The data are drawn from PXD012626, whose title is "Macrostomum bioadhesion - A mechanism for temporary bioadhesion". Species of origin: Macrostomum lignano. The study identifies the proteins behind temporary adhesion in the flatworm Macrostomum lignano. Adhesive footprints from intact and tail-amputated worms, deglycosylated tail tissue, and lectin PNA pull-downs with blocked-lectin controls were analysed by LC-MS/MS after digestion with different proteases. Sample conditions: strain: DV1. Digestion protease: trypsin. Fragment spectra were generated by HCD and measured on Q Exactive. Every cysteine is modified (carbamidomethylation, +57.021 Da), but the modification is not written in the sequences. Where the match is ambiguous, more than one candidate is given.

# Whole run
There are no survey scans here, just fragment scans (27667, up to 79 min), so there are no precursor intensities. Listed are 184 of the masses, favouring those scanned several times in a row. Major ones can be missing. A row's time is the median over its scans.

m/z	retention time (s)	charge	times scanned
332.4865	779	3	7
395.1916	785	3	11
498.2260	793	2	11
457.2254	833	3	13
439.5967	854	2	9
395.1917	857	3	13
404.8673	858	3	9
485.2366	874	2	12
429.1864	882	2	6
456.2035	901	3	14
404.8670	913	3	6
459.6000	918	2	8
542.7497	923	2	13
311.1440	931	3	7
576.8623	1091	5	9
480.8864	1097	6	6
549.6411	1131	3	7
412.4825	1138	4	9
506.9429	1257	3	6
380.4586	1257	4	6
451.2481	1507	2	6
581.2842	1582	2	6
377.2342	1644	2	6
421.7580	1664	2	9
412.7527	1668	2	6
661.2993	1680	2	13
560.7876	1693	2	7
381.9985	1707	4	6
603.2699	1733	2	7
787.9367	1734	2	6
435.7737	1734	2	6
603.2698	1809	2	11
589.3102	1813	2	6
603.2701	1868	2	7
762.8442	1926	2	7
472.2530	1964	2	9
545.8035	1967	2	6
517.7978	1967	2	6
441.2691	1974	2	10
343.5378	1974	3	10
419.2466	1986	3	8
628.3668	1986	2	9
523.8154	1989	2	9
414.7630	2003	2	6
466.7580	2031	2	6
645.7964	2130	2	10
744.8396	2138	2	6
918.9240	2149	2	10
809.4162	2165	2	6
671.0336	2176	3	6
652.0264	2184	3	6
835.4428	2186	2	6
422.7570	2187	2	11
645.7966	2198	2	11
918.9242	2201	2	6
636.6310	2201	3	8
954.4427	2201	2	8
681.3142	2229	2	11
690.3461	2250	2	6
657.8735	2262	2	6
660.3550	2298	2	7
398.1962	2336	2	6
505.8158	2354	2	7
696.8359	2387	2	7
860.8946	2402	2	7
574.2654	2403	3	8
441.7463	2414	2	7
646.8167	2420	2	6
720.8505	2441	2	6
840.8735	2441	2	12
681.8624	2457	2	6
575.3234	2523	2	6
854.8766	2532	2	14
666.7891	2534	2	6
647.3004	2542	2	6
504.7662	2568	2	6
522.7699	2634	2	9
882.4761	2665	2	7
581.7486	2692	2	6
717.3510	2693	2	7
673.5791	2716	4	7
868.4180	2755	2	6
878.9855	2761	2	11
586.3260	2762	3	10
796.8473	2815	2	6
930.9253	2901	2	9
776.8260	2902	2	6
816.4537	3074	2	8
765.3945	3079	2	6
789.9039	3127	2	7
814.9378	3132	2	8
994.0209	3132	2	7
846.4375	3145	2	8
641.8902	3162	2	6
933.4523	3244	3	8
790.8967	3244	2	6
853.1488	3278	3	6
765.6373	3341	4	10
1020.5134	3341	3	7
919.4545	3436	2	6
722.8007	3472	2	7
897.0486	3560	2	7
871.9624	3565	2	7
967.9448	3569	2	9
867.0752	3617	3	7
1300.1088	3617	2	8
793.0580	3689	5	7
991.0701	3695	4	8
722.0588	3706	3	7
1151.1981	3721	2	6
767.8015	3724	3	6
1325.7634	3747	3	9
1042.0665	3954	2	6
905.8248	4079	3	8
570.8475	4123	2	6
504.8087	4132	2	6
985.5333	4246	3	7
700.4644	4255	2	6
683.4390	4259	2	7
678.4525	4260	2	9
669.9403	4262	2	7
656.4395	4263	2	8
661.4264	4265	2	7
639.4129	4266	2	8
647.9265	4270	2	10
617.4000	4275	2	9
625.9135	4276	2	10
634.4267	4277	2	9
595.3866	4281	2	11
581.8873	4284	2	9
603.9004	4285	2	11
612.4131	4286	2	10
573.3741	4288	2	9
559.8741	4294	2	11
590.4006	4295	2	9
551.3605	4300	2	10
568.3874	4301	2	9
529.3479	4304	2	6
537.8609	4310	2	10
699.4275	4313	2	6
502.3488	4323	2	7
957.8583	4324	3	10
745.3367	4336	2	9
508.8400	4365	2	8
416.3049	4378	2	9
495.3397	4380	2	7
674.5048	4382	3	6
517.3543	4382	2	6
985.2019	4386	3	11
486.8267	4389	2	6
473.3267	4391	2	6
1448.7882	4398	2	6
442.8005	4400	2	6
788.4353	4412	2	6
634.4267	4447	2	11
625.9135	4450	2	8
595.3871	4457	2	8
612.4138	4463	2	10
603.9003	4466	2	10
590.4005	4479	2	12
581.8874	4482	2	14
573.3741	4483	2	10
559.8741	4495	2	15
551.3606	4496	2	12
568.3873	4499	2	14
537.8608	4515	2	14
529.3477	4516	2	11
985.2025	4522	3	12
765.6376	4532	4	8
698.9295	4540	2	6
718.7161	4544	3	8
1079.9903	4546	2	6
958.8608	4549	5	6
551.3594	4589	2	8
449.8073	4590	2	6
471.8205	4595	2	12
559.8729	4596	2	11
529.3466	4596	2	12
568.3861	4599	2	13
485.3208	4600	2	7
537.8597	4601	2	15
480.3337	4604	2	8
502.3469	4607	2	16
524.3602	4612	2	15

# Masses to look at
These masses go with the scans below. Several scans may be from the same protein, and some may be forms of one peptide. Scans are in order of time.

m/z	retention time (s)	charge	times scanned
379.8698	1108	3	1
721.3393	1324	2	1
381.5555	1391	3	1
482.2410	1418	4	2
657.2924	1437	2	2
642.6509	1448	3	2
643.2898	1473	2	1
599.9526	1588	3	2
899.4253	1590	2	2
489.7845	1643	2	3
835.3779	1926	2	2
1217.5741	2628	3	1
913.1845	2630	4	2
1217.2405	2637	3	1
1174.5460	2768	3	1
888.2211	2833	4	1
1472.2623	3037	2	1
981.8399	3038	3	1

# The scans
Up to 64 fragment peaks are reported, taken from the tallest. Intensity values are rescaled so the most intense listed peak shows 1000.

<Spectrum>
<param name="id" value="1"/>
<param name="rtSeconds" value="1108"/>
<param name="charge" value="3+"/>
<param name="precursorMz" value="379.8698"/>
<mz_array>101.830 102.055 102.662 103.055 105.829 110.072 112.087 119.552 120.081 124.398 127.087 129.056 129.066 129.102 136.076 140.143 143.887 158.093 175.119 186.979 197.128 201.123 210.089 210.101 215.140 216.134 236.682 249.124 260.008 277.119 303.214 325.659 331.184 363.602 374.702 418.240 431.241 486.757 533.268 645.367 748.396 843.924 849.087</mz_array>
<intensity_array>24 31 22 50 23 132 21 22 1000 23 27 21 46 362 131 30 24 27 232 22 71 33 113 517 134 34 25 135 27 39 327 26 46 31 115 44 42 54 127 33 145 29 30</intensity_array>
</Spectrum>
Peak assignments: y1+ +R at 175.119 | y2+ +K at 303.214 | y3+ +D at 418.240 | y4+ +D at 533.268 | y5++ +K at 331.184 | y6+ +S at 748.396 | y6++ at 374.702 | y7++ +I at 431.241 | b2+ +FE at 277.119 | y1-NH3+ at 158.093 | y8-H2O++ at 486.757 | a2+ at 249.124 | internal IS at 201.123 | internal SK at 216.134 | immonium E at 102.055 | immonium R-NH3 at 112.087 | immonium F at 120.081
Peptide call: FEISKDDKR
Confidence: 99%
Protein: VWFD domain-containing protein (A0A1I8JE62)

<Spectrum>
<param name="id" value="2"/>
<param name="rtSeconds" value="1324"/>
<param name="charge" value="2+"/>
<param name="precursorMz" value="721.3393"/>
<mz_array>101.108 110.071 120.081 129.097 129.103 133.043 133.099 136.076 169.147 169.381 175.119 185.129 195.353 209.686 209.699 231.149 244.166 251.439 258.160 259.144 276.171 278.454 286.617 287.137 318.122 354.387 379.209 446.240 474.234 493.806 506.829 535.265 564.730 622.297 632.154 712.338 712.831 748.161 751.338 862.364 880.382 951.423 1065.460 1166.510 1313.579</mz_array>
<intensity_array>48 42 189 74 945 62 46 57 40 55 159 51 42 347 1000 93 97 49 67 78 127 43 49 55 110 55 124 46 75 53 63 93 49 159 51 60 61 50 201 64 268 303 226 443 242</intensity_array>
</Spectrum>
Peak assignments: y1+ +R at 175.119 | y4+ +SIC at 535.265 | y5+ +S at 622.297 | y6+ +E at 751.338 | y7+ +E at 880.382 | y8+ +A at 951.423 | y9+ +N at 1065.460 | y10+ +T at 1166.510 | y11+ +F at 1313.579 | b2+ +KF at 276.171 | y2-NH3+ at 318.122 | y7-H2O+ at 862.364 | b2-H2O+ at 258.160 | b2-NH3+ at 259.144 | b4-NH3+ at 474.234 | a1+ at 101.108 | p-H2O++ at 712.338 | p-NH3++ at 712.831 | internal TNA at 287.137 | immonium F at 120.081 | immonium C(cam) at 133.043
Peptide call: KFTNAEESSICR
Confidence: 99%
Protein: VWFD domain-containing protein (A0A1I8JE62)

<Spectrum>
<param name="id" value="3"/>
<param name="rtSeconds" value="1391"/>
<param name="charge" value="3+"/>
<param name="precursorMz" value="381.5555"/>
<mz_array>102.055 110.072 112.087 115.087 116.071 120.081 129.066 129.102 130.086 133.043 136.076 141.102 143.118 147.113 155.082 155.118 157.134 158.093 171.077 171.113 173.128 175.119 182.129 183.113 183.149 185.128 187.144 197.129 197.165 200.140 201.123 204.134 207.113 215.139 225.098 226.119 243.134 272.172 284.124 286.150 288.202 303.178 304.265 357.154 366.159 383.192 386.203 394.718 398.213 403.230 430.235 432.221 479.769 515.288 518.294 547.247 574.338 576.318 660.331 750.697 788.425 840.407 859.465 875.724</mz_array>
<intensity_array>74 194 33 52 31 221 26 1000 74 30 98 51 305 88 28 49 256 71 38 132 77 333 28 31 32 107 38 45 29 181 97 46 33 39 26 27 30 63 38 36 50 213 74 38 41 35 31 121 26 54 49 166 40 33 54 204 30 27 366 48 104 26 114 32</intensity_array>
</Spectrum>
Peak assignments: y1+ +R at 175.119 | y2+ +Q at 303.178 | y3+ +E at 432.221 | y4+ +D at 547.247 | y5+ +I at 660.331 | y6+ +K at 788.425 | y6++ at 394.718 | y7+ +A at 859.465 | y7++ at 430.235 | y8++ +V at 479.769 | y9++ +A at 515.288 | b2+ +LA at 185.128 | y1-NH3+ at 158.093 | y2-NH3+ at 286.150 | y6-NH3++ at 386.203 | a2+ at 157.134 | immonium E at 102.055 | immonium R-NH3 at 112.087
Peptide call: LAVAKIDEQR
Confidence: 99%
Protein: VWFD domain-containing protein (A0A1I8JE62)

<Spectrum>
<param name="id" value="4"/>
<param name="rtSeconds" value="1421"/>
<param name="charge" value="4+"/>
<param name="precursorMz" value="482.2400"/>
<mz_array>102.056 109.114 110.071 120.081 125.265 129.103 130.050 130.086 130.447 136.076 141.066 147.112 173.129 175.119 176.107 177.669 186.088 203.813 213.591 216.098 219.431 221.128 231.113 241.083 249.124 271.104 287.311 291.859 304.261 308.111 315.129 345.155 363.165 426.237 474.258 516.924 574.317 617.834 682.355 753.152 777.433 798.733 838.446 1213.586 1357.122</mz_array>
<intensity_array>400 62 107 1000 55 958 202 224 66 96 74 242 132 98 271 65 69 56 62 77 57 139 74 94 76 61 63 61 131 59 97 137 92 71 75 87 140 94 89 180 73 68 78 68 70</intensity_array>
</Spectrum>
Peak assignments: y1+ +K at 147.112 | y7++ at 474.258 | y9++ +SI at 574.317 | y10++ +S at 617.834 | y11++ +E at 682.355 | b2+ +FT at 249.124 | b3+ +N at 363.165 | y1-H2O+ at 129.103 | y1-NH3+ at 130.086 | b2-H2O+ at 231.113 | b3-H2O+ at 345.155 | a2+ at 221.128 | internal NAE at 315.129 | immonium E at 102.056 | immonium F at 120.081
Peptide call: FTNAEESSICRDQLKK
Confidence: 90%
Protein: VWFD domain-containing protein (A0A1I8JE62)

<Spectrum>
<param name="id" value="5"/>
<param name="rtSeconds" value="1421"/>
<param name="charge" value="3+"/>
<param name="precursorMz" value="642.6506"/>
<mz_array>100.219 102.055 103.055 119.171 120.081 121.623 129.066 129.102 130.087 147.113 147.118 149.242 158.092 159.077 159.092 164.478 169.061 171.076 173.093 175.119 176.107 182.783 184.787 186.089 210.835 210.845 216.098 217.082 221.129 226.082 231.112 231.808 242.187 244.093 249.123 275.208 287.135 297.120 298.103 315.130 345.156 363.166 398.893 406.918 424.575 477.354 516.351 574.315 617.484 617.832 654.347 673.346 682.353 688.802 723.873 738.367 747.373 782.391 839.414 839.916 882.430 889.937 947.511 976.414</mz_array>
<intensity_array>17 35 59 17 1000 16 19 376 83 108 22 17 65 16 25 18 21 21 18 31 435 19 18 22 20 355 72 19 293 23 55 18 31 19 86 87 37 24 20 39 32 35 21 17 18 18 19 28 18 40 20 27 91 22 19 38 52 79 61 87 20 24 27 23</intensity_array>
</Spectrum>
Same neutral mass as scan 4, in a different charge state and at about the same time. Shared peaks include that scan's b2+, b3+, y1+, y9++, y10++ and y11++.
Peak assignments: y1+ +K at 147.113 | y2+ +K at 275.208 | y4+ +QL at 516.351 | y7+ +CRD at 947.511 | y9++ +SI at 574.315 | y10++ +S at 617.832 | y11++ +E at 682.353 | y13++ +AE at 782.391 | y14++ +N at 839.414 | y15++ +T at 889.937 | b2+ +FT at 249.123 | b3+ +N at 363.166 | y1-H2O+ at 129.102 | y1-NH3+ at 130.087 | y11-H2O++ at 673.346 | y12-NH3++ at 738.367 | b2-H2O+ at 231.112 | b3-H2O+ at 345.156 | a2+ at 221.129 | internal NA-CO at 158.092 | internal NA at 186.089 | internal TN at 216.098 | internal ES at 217.082 | internal LK at 242.187 | internal DQ at 244.093 | internal TNA at 287.135 | internal NAE-H2O at 297.120 | internal NAE at 315.130 | immonium E at 102.055 | immonium F at 120.081 | y14++ isotope at 839.916
Peptide call: FTNAEESSICRDQLKK
Confidence: 99%
Protein: VWFD domain-containing protein (A0A1I8JE62)

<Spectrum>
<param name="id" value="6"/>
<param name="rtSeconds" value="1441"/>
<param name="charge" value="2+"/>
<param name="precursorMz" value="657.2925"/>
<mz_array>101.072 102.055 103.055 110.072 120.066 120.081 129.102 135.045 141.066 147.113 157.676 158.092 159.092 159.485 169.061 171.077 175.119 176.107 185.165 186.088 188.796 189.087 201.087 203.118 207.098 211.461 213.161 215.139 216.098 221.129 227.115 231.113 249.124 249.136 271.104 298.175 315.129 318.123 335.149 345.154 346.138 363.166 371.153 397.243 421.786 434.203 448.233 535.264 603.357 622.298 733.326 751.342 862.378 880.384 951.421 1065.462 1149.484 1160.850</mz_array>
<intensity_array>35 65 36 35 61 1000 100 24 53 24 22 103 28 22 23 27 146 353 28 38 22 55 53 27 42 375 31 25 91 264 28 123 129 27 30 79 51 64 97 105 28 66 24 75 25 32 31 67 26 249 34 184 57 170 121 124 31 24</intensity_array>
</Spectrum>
Compared with scan 2, the neutral mass is about 128.09 Da lighter. The peaks in common include that scan's y1+, y4+, y5+, y6+, y7+, y8+ and y9+.
Peak assignments: y1+ +R at 175.119 | y2+ +C at 335.149 | y3+ +I at 448.233 | y4+ +S at 535.264 | y5+ +S at 622.298 | y6+ +E at 751.342 | y7+ +E at 880.384 | y8+ +A at 951.421 | y9+ +N at 1065.462 | b2+ +FT at 249.124 | b3+ +N at 363.166 | b4+ +A at 434.203 | y1-NH3+ at 158.092 | y2-NH3+ at 318.123 | y6-H2O+ at 733.326 | y7-H2O+ at 862.378 | y10-NH3+ at 1149.484 | b2-H2O+ at 231.113 | b3-H2O+ at 345.154 | b3-NH3+ at 346.138 | a2+ at 221.129 | internal NA at 186.088 | internal AE at 201.087 | internal TN at 216.098 | internal NAE at 315.129 | immonium E at 102.055 | immonium F at 120.081
Peptide call: FTNAEESSICR
Confidence: 99%
Protein: VWFD domain-containing protein (A0A1I8JE62)

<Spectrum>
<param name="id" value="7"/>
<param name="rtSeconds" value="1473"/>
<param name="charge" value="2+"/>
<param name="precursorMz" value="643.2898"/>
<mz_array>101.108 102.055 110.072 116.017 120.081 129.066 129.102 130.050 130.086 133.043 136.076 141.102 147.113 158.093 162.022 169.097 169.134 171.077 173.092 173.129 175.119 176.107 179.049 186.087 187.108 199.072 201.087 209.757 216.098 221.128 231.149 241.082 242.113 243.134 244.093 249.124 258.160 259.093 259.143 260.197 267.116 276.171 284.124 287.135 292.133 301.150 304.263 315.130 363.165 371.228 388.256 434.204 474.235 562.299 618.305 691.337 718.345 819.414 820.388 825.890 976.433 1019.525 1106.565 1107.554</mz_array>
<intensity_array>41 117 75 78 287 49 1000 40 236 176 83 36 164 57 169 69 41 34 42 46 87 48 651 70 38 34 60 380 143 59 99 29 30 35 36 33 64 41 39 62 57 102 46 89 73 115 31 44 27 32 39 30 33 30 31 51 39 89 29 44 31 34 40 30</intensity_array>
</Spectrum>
Peak assignments: y1+ +C at 179.049 | y2+ +I at 292.133 | b2+ +KF at 276.171 | b5+ +TNA at 562.299 | b6+ +E at 691.337 | b7+ +E at 820.388 | b2-H2O+ at 258.160 | b2-NH3+ at 259.143 | b4-NH3+ at 474.235 | b9-H2O+ at 976.433 | a1+ at 101.108 | internal TNA at 287.135 | internal NAE at 315.130 | internal FTN at 363.165 | internal FTNA at 434.204 | immonium E at 102.055 | immonium F at 120.081 | immonium C(cam) at 133.043
Peptide call: KFTNAEESSIC
Confidence: 99%
Protein: VWFD domain-containing protein (A0A1I8JE62)

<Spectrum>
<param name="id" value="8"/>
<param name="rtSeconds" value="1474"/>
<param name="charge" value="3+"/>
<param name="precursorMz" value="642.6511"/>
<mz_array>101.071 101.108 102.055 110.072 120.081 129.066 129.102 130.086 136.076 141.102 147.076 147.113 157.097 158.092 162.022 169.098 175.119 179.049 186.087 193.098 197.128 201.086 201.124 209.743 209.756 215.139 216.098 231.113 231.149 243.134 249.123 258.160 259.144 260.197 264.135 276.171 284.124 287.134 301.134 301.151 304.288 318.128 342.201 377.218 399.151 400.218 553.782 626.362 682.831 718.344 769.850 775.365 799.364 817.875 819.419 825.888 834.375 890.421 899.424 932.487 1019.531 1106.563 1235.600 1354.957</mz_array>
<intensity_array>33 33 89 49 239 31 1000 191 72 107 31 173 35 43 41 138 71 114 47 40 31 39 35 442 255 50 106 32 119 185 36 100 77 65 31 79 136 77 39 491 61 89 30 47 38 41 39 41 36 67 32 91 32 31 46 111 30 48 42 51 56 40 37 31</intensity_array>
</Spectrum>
Compared with scan 2, the neutral mass is about 484.27 Da heavier. Recurring here: scan 2's b2+. Shifted by that mass: scan 2's y4+ to 1019.531 (y8+ here), y5+ to 1106.563 (y9+ here), y6+ to 1235.600 (y10+ here).
Peak assignments: y1+ +K at 147.113 | y2+ +L at 260.197 | y6+ at 819.419 | y7+ +I at 932.487 | y8+ +S at 1019.531 | y9+ +S at 1106.563 | y9++ at 553.782 | y10+ +E at 1235.600 | y11++ +E at 682.831 | y12++ +A at 718.344 | y13++ +N at 775.365 | y14++ +T at 825.888 | y15++ +F at 899.424 | b2+ +KF at 276.171 | b3+ +T at 377.218 | b13++ at 769.850 | b15++ +QL at 890.421 | y1-H2O+ at 129.102 | y1-NH3+ at 130.086 | b2-H2O+ at 258.160 | b2-NH3+ at 259.144 | a1+ at 101.108 | internal TNA at 287.134 | immonium Q at 101.071 | immonium E at 102.055 | immonium F at 120.081
Peptide call: KFTNAEESSICRDQLK
Confidence: 99%
Protein: VWFD domain-containing protein (A0A1I8JE62)

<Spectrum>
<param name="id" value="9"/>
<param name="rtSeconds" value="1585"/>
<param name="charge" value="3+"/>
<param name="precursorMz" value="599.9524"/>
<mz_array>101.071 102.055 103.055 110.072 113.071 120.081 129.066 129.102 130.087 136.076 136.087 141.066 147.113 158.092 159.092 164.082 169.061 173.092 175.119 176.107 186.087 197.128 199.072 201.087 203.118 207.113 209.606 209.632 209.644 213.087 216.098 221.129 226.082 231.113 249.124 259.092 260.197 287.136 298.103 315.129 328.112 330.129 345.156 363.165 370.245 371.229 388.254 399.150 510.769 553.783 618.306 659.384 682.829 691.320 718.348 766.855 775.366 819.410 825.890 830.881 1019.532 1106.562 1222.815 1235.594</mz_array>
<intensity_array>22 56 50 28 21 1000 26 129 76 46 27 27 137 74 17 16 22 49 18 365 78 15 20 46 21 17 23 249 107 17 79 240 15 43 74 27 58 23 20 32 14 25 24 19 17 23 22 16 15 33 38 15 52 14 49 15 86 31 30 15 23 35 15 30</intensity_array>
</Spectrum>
Against scan 5, this peptide measures about 128.09 Da lighter. Shared peaks include that scan's b2+, b3+ and y1+. Shifted by that mass, divided by the ion's charge: that scan's y4+ to 388.254 (y3+ here), y7+ to 819.410 (y6+ here), y10++ to 553.783 (y9++ here), y11++ to 618.306 (y10++ here), y13++ to 718.348 (y12++ here).
Peak assignments: y1+ +K at 147.113 | y2+ +L at 260.197 | y3+ +Q at 388.254 | y5+ +RD at 659.384 | y6+ +C at 819.410 | y8+ +SI at 1019.532 | y9+ +S at 1106.562 | y9++ at 553.783 | y10+ +E at 1235.594 | y10++ at 618.306 | y11++ +E at 682.829 | y12++ +A at 718.348 | y13++ +N at 775.366 | y14++ +T at 825.890 | b2+ +FT at 249.124 | b3+ +N at 363.165 | y1-H2O+ at 129.102 | y1-NH3+ at 130.087 | y3-H2O+ at 370.245 | y3-NH3+ at 371.229 | y13-NH3++ at 766.855 | b2-H2O+ at 231.113 | b3-H2O+ at 345.156 | a2+ at 221.129 | internal NA-CO at 158.092 | internal AE-CO at 173.092 | internal NA at 186.087 | internal AE at 201.087 | internal TN at 216.098 | internal EE at 259.092 | internal TNA at 287.136 | internal NAE at 315.129 | internal AEE at 330.129 | immonium Q at 101.071 | immonium E at 102.055 | immonium F at 120.081
Peptide call: FTNAEESSICRDQLK
Confidence: 99%
Protein: VWFD domain-containing protein (A0A1I8JE62)

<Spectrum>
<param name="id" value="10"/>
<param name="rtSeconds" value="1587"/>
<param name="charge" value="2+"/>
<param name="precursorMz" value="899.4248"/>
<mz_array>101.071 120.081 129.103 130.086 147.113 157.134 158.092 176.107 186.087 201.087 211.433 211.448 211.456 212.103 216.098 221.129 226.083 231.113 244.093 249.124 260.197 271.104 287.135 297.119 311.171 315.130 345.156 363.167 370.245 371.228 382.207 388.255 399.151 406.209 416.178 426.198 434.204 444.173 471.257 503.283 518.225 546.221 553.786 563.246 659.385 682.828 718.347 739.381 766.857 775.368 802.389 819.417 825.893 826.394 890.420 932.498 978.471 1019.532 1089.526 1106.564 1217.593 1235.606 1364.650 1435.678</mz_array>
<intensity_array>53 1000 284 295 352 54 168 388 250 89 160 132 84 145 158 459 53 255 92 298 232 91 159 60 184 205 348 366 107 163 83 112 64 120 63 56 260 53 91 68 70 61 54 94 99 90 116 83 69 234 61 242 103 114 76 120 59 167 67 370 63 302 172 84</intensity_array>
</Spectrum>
Same neutral mass as scan 9, at another charge and at about the same time. The peaks in common include that scan's y8+, y9+, y9++, y10+, y11++, y12++, y13++ and y14++.
Peak assignments: y1+ +K at 147.113 | y2+ +L at 260.197 | y3+ +Q at 388.255 | y4+ +D at 503.283 | y5+ +R at 659.385 | y6+ +C at 819.417 | y7+ +I at 932.498 | y8+ +S at 1019.532 | y9+ +S at 1106.564 | y9++ at 553.786 | y10+ +E at 1235.606 | y11+ +E at 1364.650 | y11++ at 682.828 | y12+ +A at 1435.678 | y12++ at 718.347 | y13++ +N at 775.368 | y14++ +T at 825.893 | b2+ +FT at 249.124 | b3+ +N at 363.167 | b4+ +A at 434.204 | b5+ +E at 563.246 | y1-H2O+ at 129.103 | y1-NH3+ at 130.086 | y3-H2O+ at 370.245 | y3-NH3+ at 371.228 | y6-NH3+ at 802.389 | y10-H2O+ at 1217.593 | y13-NH3++ at 766.857 | b2-H2O+ at 231.113 | b3-H2O+ at 345.156 | b5-NH3+ at 546.221 | a2+ at 221.129 | a4+ at 406.209 | p-H2O++ at 890.420 | internal NA-CO at 158.092 | internal NA at 186.087 | internal AE at 201.087 | internal TN at 216.098 | internal DQ at 244.093 | internal TNA at 287.135 | internal NAE-H2O at 297.119 | internal NAE at 315.130 | internal TNAE at 416.178 | internal NAEE at 444.173 | immonium Q at 101.071 | immonium F at 120.081 | y14++ isotope at 826.394
Peptide call: FTNAEESSICRDQLK
Confidence: 99%
Protein: VWFD domain-containing protein (A0A1I8JE62)

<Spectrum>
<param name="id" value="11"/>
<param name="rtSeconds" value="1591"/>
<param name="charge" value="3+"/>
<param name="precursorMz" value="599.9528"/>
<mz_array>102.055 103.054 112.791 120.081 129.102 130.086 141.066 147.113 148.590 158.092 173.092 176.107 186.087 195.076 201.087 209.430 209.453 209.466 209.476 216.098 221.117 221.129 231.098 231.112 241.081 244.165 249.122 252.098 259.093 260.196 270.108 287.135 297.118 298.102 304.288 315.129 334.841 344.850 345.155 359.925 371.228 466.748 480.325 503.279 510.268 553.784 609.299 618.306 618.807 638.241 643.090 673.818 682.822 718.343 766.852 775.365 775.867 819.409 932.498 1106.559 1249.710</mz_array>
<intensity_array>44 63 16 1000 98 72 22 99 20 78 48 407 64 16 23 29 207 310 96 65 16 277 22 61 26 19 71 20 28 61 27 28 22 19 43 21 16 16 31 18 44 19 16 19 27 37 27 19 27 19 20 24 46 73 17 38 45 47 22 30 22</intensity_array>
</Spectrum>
The same precursor as scan 9 and at about the same time. Shared peaks include scan 9's y2+, y6+, y9+, y9++, y10++, y11++, y12++ and y13++.
Peak assignments: y1+ +K at 147.113 | y2+ +L at 260.196 | y4+ +DQ at 503.279 | y6+ +CR at 819.409 | y7+ +I at 932.498 | y7++ at 466.748 | y8++ +S at 510.268 | y9+ +S at 1106.559 | y9++ at 553.784 | y10++ +E at 618.306 | y11++ +E at 682.822 | y12++ +A at 718.343 | y13++ +N at 775.365 | b2+ +FT at 249.122 | y1-H2O+ at 129.102 | y1-NH3+ at 130.086 | y3-NH3+ at 371.228 | y10-H2O++ at 609.299 | y11-H2O++ at 673.818 | y13-NH3++ at 766.852 | b2-H2O+ at 231.112 | b3-H2O+ at 345.155 | a2+ at 221.129 | internal NA-CO at 158.092 | internal AE-CO at 173.092 | internal NA at 186.087 | internal AE at 201.087 | internal TN at 216.098 | internal EE-CO at 231.098 | internal EE-H2O at 241.081 | internal EE at 259.093 | internal TNA at 287.135 | internal NAE-H2O at 297.118 | internal NAE at 315.129 | immonium E at 102.055 | immonium F at 120.081 | y10++ isotope at 618.807 | y13++ isotope at 775.867
Peptide call: FTNAEESSICRDQLK
Confidence: 99%
Protein: VWFD domain-containing protein (A0A1I8JE62)

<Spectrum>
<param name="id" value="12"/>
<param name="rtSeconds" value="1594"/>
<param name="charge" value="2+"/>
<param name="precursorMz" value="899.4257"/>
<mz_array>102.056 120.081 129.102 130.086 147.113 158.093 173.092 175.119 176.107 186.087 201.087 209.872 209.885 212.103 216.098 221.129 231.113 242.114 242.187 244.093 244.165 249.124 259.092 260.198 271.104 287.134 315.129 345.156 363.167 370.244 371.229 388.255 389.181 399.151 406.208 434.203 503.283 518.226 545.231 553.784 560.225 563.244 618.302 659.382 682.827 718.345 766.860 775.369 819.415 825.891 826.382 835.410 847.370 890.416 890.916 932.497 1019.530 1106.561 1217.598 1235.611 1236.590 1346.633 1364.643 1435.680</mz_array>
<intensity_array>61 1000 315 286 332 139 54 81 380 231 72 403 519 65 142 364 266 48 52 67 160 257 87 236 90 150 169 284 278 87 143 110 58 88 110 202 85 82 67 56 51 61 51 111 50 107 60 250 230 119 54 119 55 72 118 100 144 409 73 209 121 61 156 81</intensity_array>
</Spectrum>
The same neutral mass as scan 11, in a different charge state and at about the same time. Recurring here: that scan's y6+, y7+, y9+, y9++, y10++, y11++, y12++ and y13++.
Peak assignments: y1+ +K at 147.113 | y2+ +L at 260.198 | y3+ +Q at 388.255 | y4+ +D at 503.283 | y5+ +R at 659.382 | y6+ +C at 819.415 | y7+ +I at 932.497 | y8+ +S at 1019.530 | y9+ +S at 1106.561 | y9++ at 553.784 | y10+ +E at 1235.611 | y10++ at 618.302 | y11+ +E at 1364.643 | y11++ at 682.827 | y12+ +A at 1435.680 | y12++ at 718.345 | y13++ +N at 775.369 | y14++ +T at 825.891 | b2+ +FT at 249.124 | b3+ +N at 363.167 | b4+ +A at 434.203 | b5+ +E at 563.244 | y1-H2O+ at 129.102 | y1-NH3+ at 130.086 | y2-H2O+ at 242.187 | y3-H2O+ at 370.244 | y3-NH3+ at 371.229 | y10-H2O+ at 1217.598 | y11-H2O+ at 1346.633 | y13-NH3++ at 766.860 | b2-H2O+ at 231.113 | b3-H2O+ at 345.156 | b5-H2O+ at 545.231 | a2+ at 221.129 | a4+ at 406.208 | p-H2O++ at 890.416 | p-NH3++ at 890.916 | internal NA-CO at 158.093 | internal AE-CO at 173.092 | internal NA at 186.087 | internal AE at 201.087 | internal TN at 216.098 | internal DQ at 244.093 | internal EE at 259.092 | internal TNA at 287.134 | internal NAE at 315.129 | internal CRDQ at 560.225 | immonium E at 102.056 | immonium F at 120.081
Peptide call: FTNAEESSICRDQLK
Confidence: 99%
Protein: VWFD domain-containing protein (A0A1I8JE62)

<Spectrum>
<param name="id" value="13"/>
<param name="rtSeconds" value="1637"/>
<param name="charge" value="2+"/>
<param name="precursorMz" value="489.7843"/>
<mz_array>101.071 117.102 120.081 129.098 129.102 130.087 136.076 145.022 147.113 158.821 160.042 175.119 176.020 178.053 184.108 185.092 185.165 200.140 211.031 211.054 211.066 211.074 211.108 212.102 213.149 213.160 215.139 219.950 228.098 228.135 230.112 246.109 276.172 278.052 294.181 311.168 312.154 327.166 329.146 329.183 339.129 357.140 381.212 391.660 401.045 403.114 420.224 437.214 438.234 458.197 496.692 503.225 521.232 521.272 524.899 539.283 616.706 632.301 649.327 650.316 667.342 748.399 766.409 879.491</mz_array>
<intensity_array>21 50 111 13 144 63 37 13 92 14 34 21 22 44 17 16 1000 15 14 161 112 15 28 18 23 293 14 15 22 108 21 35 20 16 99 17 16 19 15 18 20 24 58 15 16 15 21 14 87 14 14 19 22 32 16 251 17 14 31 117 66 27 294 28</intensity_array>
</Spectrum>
Peak assignments: y1+ +K at 147.113 | y2+ +F at 294.181 | y3+ +S at 381.212 | y4+ +G at 438.234 | y5+ +T at 539.283 | y6+ +Q at 667.342 | y7+ +V at 766.409 | y8+ +I at 879.491 | b2+ +VI at 213.160 | y1-H2O+ at 129.102 | y1-NH3+ at 130.087 | y2-H2O+ at 276.172 | y4-H2O+ at 420.224 | y4-NH3++ at 211.108 | y5-H2O+ at 521.272 | y6-H2O+ at 649.327 | y6-NH3+ at 650.316 | y7-H2O+ at 748.399 | a2+ at 185.165 | internal VQ-CO at 200.140 | internal QT-H2O at 212.102 | internal TGS-H2O at 228.098 | internal VQ at 228.135 | internal QT at 230.112 | internal TGS at 246.109 | internal VQT at 329.183 | immonium Q at 101.071 | immonium F at 120.081
Peptide call: VIVQTGSFK
Confidence: 99%
Protein: VWFD domain-containing protein (A0A1I8JE62)

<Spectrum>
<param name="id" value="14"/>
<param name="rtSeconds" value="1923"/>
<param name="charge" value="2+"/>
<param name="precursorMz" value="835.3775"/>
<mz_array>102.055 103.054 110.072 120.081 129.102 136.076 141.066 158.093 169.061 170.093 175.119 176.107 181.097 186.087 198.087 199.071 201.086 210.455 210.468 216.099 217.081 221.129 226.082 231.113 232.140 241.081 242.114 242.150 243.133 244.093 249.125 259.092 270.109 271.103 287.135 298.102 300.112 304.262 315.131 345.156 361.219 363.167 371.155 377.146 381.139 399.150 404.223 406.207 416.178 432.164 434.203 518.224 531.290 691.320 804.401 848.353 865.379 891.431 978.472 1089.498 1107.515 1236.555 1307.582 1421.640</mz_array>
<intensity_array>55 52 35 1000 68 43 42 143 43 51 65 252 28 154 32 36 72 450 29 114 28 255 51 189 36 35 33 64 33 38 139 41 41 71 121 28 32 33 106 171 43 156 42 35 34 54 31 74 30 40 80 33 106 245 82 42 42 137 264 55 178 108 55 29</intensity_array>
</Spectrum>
Against scan 10, the neutral mass is about 128.09 Da lighter. Shared peaks include scan 10's b2+, b3+ and b4+. Moved by the same mass: that scan's y5+ to 531.290 (y4+ here), y6+ to 691.320 (y5+ here), y7+ to 804.401 (y6+ here), y8+ to 891.431 (y7+ here), y9+ to 978.472 (y8+ here).
Peak assignments: y4+ at 531.290 | y5+ +C at 691.320 | y6+ +I at 804.401 | y7+ +S at 891.431 | y8+ +S at 978.472 | y9+ +E at 1107.515 | y10+ +E at 1236.555 | y11+ +A at 1307.582 | y12+ +N at 1421.640 | b2+ +FT at 249.125 | b3+ +N at 363.167 | b4+ +A at 434.203 | y2-H2O+ at 242.150 | y2-NH3+ at 243.133 | y9-H2O+ at 1089.498 | b2-H2O+ at 231.113 | b3-H2O+ at 345.156 | b8-H2O+ at 848.353 | a2+ at 221.129 | a4+ at 406.207 | internal NA-CO at 158.093 | internal NA at 186.087 | internal TN-H2O at 198.087 | internal ES-H2O at 199.071 | internal AE at 201.086 | internal TN at 216.099 | internal ES at 217.081 | internal EE-H2O at 241.081 | internal DQ at 244.093 | internal EE at 259.092 | internal TNA at 287.135 | internal NAE at 315.131 | internal TNAE at 416.178 | internal CRD at 432.164 | immonium E at 102.055 | immonium F at 120.081
Peptide call: FTNAEESSICRDQL
Confidence: 99%
Protein: VWFD domain-containing protein (A0A1I8JE62)

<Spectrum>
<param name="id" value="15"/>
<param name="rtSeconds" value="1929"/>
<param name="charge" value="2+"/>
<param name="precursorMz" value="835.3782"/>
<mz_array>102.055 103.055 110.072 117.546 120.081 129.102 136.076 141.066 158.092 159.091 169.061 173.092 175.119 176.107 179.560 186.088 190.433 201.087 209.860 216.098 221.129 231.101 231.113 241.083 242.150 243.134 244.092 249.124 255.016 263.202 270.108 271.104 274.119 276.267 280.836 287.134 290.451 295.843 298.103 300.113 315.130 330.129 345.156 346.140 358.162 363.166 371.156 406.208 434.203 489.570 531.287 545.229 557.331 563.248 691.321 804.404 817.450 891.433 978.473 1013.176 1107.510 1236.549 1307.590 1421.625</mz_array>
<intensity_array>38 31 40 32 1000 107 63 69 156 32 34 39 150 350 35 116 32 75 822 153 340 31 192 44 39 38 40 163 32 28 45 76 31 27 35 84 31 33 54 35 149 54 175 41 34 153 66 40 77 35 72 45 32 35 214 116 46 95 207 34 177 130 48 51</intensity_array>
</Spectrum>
Same precursor as scan 14 and at about the same time. Recurring here: scan 14's y5+, y6+, y7+, y8+, y9+, y10+, y11+ and y12+.
Peak assignments: y4+ at 531.287 | y5+ +C at 691.321 | y6+ +I at 804.404 | y7+ +S at 891.433 | y8+ +S at 978.473 | y9+ +E at 1107.510 | y10+ +E at 1236.549 | y11+ +A at 1307.590 | y12+ +N at 1421.625 | b2+ +FT at 249.124 | b3+ +N at 363.166 | b4+ +A at 434.203 | b5+ +E at 563.248 | y2-H2O+ at 242.150 | y2-NH3+ at 243.134 | y3-NH3+ at 358.162 | b2-H2O+ at 231.113 | b3-H2O+ at 345.156 | b3-NH3+ at 346.140 | b5-H2O+ at 545.229 | a2+ at 221.129 | a4+ at 406.208 | internal NA-CO at 158.092 | internal AE-CO at 173.092 | internal NA at 186.088 | internal AE at 201.087 | internal TN at 216.098 | internal DQ at 244.092 | internal TNA at 287.134 | internal NAE at 315.130 | internal AEE at 330.129 | immonium E at 102.055 | immonium F at 120.081
Peptide call: FTNAEESSICRDQL
Confidence: 99%
Protein: VWFD domain-containing protein (A0A1I8JE62)

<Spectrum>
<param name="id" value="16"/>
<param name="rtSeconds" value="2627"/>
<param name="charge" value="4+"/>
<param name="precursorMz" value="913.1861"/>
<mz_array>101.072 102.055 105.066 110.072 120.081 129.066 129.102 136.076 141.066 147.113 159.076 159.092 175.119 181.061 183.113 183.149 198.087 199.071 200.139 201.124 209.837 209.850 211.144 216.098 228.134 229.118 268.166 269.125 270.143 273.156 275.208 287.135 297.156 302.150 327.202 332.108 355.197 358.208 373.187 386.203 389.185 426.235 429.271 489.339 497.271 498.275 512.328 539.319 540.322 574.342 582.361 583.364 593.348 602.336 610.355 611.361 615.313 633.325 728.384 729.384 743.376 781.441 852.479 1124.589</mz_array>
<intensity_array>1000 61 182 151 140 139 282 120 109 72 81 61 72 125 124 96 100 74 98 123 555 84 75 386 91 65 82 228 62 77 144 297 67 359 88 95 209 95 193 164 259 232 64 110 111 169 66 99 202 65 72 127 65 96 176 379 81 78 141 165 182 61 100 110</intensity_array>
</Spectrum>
Peak assignments: y1+ +K at 147.113 | y2+ +K at 275.208 | y4+ +TI at 489.339 | y6+ +YE at 781.441 | y7+ +A at 852.479 | y10+ +GSQ at 1124.589 | b2+ +AS at 159.076 | b3+ +Q at 287.135 | b4+ +V at 386.203 | y1-H2O+ at 129.102 | b2-H2O+ at 141.066 | b3-H2O+ at 269.125 | a4+ at 358.208 | immonium Q at 101.072 | immonium E at 102.055 | immonium H at 110.072 | immonium Y at 136.076
Peptide call: ASQVSQSEDAICELSHPSEIEVEGSQAYETIKK
Confidence: 90%
Protein: VWFD domain-containing protein (A0A1I8JE62)

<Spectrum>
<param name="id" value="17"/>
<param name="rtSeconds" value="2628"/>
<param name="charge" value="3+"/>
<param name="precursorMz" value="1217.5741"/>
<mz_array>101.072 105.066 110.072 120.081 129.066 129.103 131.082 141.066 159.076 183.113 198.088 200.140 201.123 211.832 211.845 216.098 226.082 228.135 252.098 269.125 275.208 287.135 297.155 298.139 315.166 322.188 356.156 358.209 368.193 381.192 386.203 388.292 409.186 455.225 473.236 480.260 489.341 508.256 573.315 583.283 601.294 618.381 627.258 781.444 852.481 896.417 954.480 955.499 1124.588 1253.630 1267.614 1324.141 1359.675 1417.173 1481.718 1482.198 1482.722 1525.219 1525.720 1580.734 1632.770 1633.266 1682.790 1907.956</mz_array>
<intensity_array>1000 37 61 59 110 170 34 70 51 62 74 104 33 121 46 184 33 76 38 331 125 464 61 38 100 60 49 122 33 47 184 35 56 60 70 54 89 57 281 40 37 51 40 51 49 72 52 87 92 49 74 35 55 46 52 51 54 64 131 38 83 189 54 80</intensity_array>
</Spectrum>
Peak assignments: y2+ +KK at 275.208 | y3+ +I at 388.292 | y4+ +T at 489.341 | y5+ +E at 618.381 | y6+ +Y at 781.444 | y7+ +A at 852.481 | y10+ +GSQ at 1124.588 | y11+ +E at 1253.630 | y17+ at 1907.956 | y17++ at 954.480 | y22++ at 1267.614 | y23++ +I at 1324.141 | y24++ +A at 1359.675 | y25++ +D at 1417.173 | y26++ +E at 1481.718 | y27++ +S at 1525.219 | y29++ +SQ at 1632.770 | b2+ +AS at 159.076 | b3+ +Q at 287.135 | b4+ +V at 386.203 | b5+ +S at 473.236 | b6+ +Q at 601.294 | y1-H2O+ at 129.103 | y28-NH3++ at 1580.734 | b2-H2O+ at 141.066 | b3-H2O+ at 269.125 | b4-H2O+ at 368.193 | b5-H2O+ at 455.225 | b6-H2O+ at 583.283 | a2+ at 131.082 | a4+ at 358.209 | internal LS-H2O at 183.113 | internal SQ-H2O at 198.088 | internal QV-CO at 200.140 | internal LS at 201.123 | internal SQ at 216.098 | internal QV at 228.135 | internal SQV-H2O at 297.155 | internal SQV at 315.166 | internal SHPS at 409.186 | immonium Q at 101.072 | immonium H at 110.072 | y27++ isotope at 1525.720 | y29++ isotope at 1633.266
Peptide call: ASQVSQSEDAICELSHPSEIEVEGSQAYETIKK isolated at M+1
Confidence: 95%
Protein: VWFD domain-containing protein (A0A1I8JE62)

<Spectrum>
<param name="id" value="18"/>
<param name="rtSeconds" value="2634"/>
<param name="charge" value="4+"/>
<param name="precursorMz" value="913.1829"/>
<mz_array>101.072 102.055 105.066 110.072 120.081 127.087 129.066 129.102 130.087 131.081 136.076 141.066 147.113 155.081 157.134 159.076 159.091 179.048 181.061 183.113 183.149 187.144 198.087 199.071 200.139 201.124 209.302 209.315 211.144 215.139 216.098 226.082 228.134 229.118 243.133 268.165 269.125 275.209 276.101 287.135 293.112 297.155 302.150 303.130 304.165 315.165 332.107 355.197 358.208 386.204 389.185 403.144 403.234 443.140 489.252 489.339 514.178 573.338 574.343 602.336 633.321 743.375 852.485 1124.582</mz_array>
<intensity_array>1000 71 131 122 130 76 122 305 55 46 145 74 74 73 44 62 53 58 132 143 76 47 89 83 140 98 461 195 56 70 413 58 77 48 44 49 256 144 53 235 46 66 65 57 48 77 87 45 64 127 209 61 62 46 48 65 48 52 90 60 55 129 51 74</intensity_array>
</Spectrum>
Same precursor as scan 16 and at about the same time. The peaks in common include scan 16's b2+, b3+, b4+, y1+, y2+, y4+ and y7+.
Peak assignments: y1+ +K at 147.113 | y2+ +K at 275.209 | y4+ +TI at 489.339 | y7+ +AYE at 852.485 | b2+ +AS at 159.076 | b3+ +Q at 287.135 | b4+ +V at 386.204 | y1-H2O+ at 129.102 | y1-NH3+ at 130.087 | b2-H2O+ at 141.066 | b3-H2O+ at 269.125 | a2+ at 131.081 | a4+ at 358.208 | internal SQV-H2O at 297.155 | internal SQS at 303.130 | internal SQV at 315.165 | internal SED at 332.107 | internal SEDA at 403.144 | immonium Q at 101.072 | immonium E at 102.055 | immonium H at 110.072 | immonium Y at 136.076
Peptide call: ASQVSQSEDAICELSHPSEIEVEGSQAYETIKK
Confidence: 90%
Protein: VWFD domain-containing protein (A0A1I8JE62)

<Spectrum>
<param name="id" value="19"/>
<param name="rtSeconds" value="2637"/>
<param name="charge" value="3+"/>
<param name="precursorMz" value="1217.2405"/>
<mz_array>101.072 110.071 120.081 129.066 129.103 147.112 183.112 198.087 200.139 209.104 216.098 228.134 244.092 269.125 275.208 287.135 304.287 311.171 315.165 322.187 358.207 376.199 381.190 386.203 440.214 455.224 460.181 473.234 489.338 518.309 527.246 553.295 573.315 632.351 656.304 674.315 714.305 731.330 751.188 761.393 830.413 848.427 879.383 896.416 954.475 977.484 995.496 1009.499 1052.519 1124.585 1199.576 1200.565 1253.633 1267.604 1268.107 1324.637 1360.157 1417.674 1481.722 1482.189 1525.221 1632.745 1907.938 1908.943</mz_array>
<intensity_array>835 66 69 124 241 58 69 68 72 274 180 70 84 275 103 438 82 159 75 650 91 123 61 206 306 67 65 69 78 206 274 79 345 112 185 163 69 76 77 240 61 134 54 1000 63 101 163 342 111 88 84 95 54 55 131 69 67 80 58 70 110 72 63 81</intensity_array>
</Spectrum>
Same neutral mass as scan 18, at another charge and at about the same time. Recurring here: that scan's b3+, b4+, y1+, y2+ and y4+.
Peak assignments: y1+ +K at 147.112 | y2+ +K at 275.208 | y4+ +TI at 489.338 | y10+ at 1124.585 | y11+ +E at 1253.633 | y13+ +EV at 1481.722 | y17+ at 1907.938 | y17++ at 954.475 | y22++ at 1267.604 | y27++ at 1525.221 | y29++ +SQ at 1632.745 | b3+ +ASQ at 287.135 | b4+ +V at 386.203 | b5+ +S at 473.234 | y1-H2O+ at 129.103 | b3-H2O+ at 269.125 | b5-H2O+ at 455.224 | a4+ at 358.207 | immonium Q at 101.072 | immonium H at 110.071 | y22++ isotope at 1268.107 | y17+ isotope at 1908.943
Peptide call: ASQVSQSEDAICELSHPSEIEVEGSQAYETIKK
Confidence: 90%
Protein: VWFD domain-containing protein (A0A1I8JE62)

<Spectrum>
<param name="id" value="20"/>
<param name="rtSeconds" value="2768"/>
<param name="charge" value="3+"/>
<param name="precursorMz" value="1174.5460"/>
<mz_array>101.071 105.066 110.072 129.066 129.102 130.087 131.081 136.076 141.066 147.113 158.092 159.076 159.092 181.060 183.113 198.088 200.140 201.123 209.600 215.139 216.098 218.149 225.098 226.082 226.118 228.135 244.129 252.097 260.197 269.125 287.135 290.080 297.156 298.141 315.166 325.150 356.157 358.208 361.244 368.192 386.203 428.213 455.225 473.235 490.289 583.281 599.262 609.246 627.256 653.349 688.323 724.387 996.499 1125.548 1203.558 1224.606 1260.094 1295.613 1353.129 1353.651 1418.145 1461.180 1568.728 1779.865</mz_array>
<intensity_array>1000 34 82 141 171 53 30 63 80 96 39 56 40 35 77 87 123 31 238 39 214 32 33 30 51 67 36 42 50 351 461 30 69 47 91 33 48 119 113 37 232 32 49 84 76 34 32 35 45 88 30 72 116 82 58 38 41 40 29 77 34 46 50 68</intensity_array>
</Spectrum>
Compared with scan 19, the neutral mass is about 128.08 Da lighter. The peaks in common include scan 19's b3+, b4+, b5+ and y1+. Moved by the same mass: scan 19's y4+ to 361.244 (y3+ here), y10+ to 996.499 (y9+ here), y11+ to 1125.548 (y10+ here), y13+ to 1353.651 (y12+ here), y17+ to 1779.865 (y16+ here).
Peak assignments: y1+ +K at 147.113 | y2+ +I at 260.197 | y3+ +T at 361.244 | y4+ +E at 490.289 | y5+ +Y at 653.349 | y6+ +A at 724.387 | y9+ +GSQ at 996.499 | y10+ +E at 1125.548 | y11+ +V at 1224.606 | y12+ +E at 1353.651 | y16+ at 1779.865 | y21++ at 1203.558 | y22++ +I at 1260.094 | y23++ +A at 1295.613 | y24++ +D at 1353.129 | y26++ +SE at 1461.180 | y28++ +SQ at 1568.728 | b2+ +AS at 159.076 | b3+ +Q at 287.135 | b4+ +V at 386.203 | b5+ +S at 473.235 | b7+ +QS at 688.323 | y1-H2O+ at 129.102 | y1-NH3+ at 130.087 | b2-H2O+ at 141.066 | b3-H2O+ at 269.125 | b4-H2O+ at 368.192 | b5-H2O+ at 455.225 | b6-H2O+ at 583.281 | a2+ at 131.081 | a4+ at 358.208 | internal LS-H2O at 183.113 | internal SQ-H2O at 198.088 | internal QV-CO at 200.140 | internal LS at 201.123 | internal TI at 215.139 | internal SQ at 216.098 | internal SH at 225.098 | internal QV at 228.135 | internal CE at 290.080 | internal SQV-H2O at 297.156 | internal SQV at 315.166 | immonium Q at 101.071 | immonium H at 110.072 | immonium Y at 136.076
Peptide call: ASQVSQSEDAICELSHPSEIEVEGSQAYETIK
Confidence: 99%
Protein: VWFD domain-containing protein (A0A1I8JE62)

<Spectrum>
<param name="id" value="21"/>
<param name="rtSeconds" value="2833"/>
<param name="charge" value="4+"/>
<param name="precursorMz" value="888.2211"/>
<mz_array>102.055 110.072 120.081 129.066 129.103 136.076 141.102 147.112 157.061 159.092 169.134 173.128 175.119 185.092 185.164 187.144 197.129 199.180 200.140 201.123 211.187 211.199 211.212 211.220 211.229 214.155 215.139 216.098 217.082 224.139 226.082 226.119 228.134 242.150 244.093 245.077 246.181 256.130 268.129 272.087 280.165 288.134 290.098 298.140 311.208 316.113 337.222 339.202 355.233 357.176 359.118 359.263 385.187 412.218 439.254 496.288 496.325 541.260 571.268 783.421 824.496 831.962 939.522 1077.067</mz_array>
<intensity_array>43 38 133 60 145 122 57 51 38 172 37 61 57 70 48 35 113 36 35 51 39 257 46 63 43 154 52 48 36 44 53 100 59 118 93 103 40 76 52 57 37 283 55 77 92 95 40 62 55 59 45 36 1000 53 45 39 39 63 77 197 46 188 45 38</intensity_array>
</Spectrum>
Peak assignments: y1+ +K at 147.112 | y2+ +V at 246.181 | y3+ +L at 359.263 | y4+ +H at 496.325 | y7+ +AKE at 824.496 | y8+ +D at 939.522 | y16++ at 831.962 | b2+ +QI at 242.150 | b3+ +L at 355.233 | y1-H2O+ at 129.103 | b2-H2O+ at 224.139 | b3-H2O+ at 337.222 | b4-NH3+ at 439.254 | a2+ at 214.155 | immonium E at 102.055 | immonium H at 110.072
Peptide call: QILTTTSPSLNELSSDSLPAGLSANIDAKEHLVK
Confidence: 90%
Protein: VWFD domain-containing protein (A0A1I8JE62)

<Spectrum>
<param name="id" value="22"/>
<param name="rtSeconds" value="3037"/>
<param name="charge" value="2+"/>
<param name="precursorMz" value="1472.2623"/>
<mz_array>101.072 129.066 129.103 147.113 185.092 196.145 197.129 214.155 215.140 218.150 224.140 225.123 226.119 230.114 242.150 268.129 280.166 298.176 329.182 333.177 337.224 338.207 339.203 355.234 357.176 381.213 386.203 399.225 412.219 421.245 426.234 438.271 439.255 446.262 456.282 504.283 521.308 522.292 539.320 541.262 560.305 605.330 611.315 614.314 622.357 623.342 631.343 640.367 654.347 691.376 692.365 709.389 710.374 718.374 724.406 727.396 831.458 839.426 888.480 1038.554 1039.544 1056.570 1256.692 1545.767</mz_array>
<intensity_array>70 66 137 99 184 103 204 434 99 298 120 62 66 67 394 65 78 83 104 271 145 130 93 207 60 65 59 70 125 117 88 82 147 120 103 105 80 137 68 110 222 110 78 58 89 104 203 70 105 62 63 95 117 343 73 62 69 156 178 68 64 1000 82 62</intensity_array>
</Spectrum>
Compared with scan 21, this peptide measures about 606.35 Da lighter. The peaks in common include that scan's b2+, b3+ and y1+. Moved by the same mass: that scan's y7+ to 218.150 (y2+ here), y8+ to 333.177 (y3+ here).
Peak assignments: y1+ +K at 147.113 | y2+ +A at 218.150 | y3+ +D at 333.177 | y4+ +I at 446.262 | y5+ +N at 560.305 | y6+ +A at 631.343 | y7+ +S at 718.374 | y8+ +L at 831.458 | y9+ +G at 888.480 | y11+ +PA at 1056.570 | y13+ +SL at 1256.692 | y16+ +SSD at 1545.767 | b2+ +QI at 242.150 | b3+ +L at 355.234 | b4+ +T at 456.282 | y1-H2O+ at 129.103 | y6-NH3+ at 614.314 | y11-H2O+ at 1038.554 | y11-NH3+ at 1039.544 | b2-H2O+ at 224.140 | b2-NH3+ at 225.123 | b3-H2O+ at 337.224 | b3-NH3+ at 338.207 | b4-H2O+ at 438.271 | b4-NH3+ at 439.255 | b5-H2O+ at 539.320 | b6-H2O+ at 640.367 | b7-H2O+ at 727.396 | a1+ at 101.072 | a2+ at 214.155 | internal AG at 129.066 | internal SP at 185.092 | internal LT-H2O at 197.129 | internal LT at 215.140 | internal PAG at 226.119 | internal PSL-H2O at 280.166 | internal PSL at 298.176 | internal AGLS at 329.182 | internal LPAG at 339.203 | internal LNE at 357.176 | internal LSAN at 386.203 | internal PSLN at 412.219 | internal PAGLS at 426.234 | internal PSLNE at 541.262 | internal PSLNEL at 654.347
Peptide call: QILTTTSPSLNELSSDSLPAGLSANIDAK
Confidence: 99%
Protein: VWFD domain-containing protein (A0A1I8JE62)

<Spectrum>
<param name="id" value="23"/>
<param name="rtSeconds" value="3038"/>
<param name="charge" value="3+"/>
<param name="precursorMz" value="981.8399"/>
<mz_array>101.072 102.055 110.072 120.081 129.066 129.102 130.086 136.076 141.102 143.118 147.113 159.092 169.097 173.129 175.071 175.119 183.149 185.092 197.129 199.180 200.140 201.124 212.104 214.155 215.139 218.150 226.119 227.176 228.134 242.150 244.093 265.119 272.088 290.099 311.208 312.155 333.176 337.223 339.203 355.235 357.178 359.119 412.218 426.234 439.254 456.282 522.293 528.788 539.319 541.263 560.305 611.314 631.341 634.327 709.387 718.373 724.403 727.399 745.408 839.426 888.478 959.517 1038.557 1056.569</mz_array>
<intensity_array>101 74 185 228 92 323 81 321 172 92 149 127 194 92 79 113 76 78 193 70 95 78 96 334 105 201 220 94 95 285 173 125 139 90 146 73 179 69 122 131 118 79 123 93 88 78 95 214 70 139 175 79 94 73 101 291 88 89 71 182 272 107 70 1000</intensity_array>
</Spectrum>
The same neutral mass as scan 22, at another charge and at about the same time. Shared peaks include scan 22's y1+, y2+, y3+, y5+, y6+, y7+, y9+ and y11+.
Peak assignments: y1+ +K at 147.113 | y2+ +A at 218.150 | y3+ +D at 333.176 | y5+ +NI at 560.305 | y6+ +A at 631.341 | y7+ +S at 718.373 | y9+ +GL at 888.478 | y10+ +A at 959.517 | y11+ +P at 1056.569 | y11++ at 528.788 | b2+ +QI at 242.150 | b3+ +L at 355.235 | b4+ +T at 456.282 | b7+ +TTS at 745.408 | y1-H2O+ at 129.102 | y1-NH3+ at 130.086 | y2-H2O+ at 200.140 | y2-NH3+ at 201.124 | y11-H2O+ at 1038.557 | b3-H2O+ at 337.223 | b4-NH3+ at 439.254 | b5-H2O+ at 539.319 | b7-H2O+ at 727.399 | a1+ at 101.072 | a2+ at 214.155 | internal AG at 129.066 | internal PA-CO at 141.102 | internal PA at 169.097 | internal SS at 175.071 | internal SP at 185.092 | internal LT-H2O at 197.129 | internal IL-CO at 199.180 | internal LT at 215.139 | internal PAG at 226.119 | internal IL at 227.176 | internal LN at 228.134 | internal NE at 244.093 | internal SSD-H2O at 272.088 | internal SSD at 290.099 | internal LPAG at 339.203 | internal LNE at 357.178 | internal PSLN at 412.218 | internal PAGLS at 426.234 | internal PSLNE at 541.263 | immonium E at 102.055
Peptide call: QILTTTSPSLNELSSDSLPAGLSANIDAK
Confidence: 90%
Protein: VWFD domain-containing protein (A0A1I8JE62)

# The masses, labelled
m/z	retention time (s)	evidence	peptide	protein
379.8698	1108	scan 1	FEISKDDKR	VWFD domain-containing protein (A0A1I8JE62)
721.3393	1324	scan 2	KFTNAEESSICR	VWFD domain-containing protein (A0A1I8JE62)
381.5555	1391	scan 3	LAVAKIDEQR	VWFD domain-containing protein (A0A1I8JE62)
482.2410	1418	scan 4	FTNAEESSICRDQLKK	VWFD domain-containing protein (A0A1I8JE62)
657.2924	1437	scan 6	FTNAEESSICR	VWFD domain-containing protein (A0A1I8JE62)
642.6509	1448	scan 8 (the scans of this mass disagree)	KFTNAEESSICRDQLK	VWFD domain-containing protein (A0A1I8JE62)
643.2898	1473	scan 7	KFTNAEESSIC	VWFD domain-containing protein (A0A1I8JE62)
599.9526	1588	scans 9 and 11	FTNAEESSICRDQLK	VWFD domain-containing protein (A0A1I8JE62)
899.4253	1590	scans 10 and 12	FTNAEESSICRDQLK	VWFD domain-containing protein (A0A1I8JE62)
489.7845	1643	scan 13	VIVQTGSFK	VWFD domain-containing protein (A0A1I8JE62)
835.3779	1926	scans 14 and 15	FTNAEESSICRDQL	VWFD domain-containing protein (A0A1I8JE62)
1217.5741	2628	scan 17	ASQVSQSEDAICELSHPSEIEVEGSQAYETIKK isolated at M+1	VWFD domain-containing protein (A0A1I8JE62)
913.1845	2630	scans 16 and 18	ASQVSQSEDAICELSHPSEIEVEGSQAYETIKK	VWFD domain-containing protein (A0A1I8JE62)
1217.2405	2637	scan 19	ASQVSQSEDAICELSHPSEIEVEGSQAYETIKK	VWFD domain-containing protein (A0A1I8JE62)
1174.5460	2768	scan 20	ASQVSQSEDAICELSHPSEIEVEGSQAYETIK	VWFD domain-containing protein (A0A1I8JE62)
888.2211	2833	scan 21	QILTTTSPSLNELSSDSLPAGLSANIDAKEHLVK	VWFD domain-containing protein (A0A1I8JE62)
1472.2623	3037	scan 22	QILTTTSPSLNELSSDSLPAGLSANIDAK	VWFD domain-containing protein (A0A1I8JE62)
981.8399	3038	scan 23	QILTTTSPSLNELSSDSLPAGLSANIDAK	VWFD domain-containing protein (A0A1I8JE62)

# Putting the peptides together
- Scans 1, 2, 3, 4, 5, 6, 7, 8, 9, 10, 11, 12, 13, 14, 15, 16, 17, 18, 19, 20, 21, 22 and 23: 14 peptides of VWFD domain-containing protein (A0A1I8JE62). These scans cover residues 1712-1721, 1733-1784 and 1799-1847 of its 2081 residues.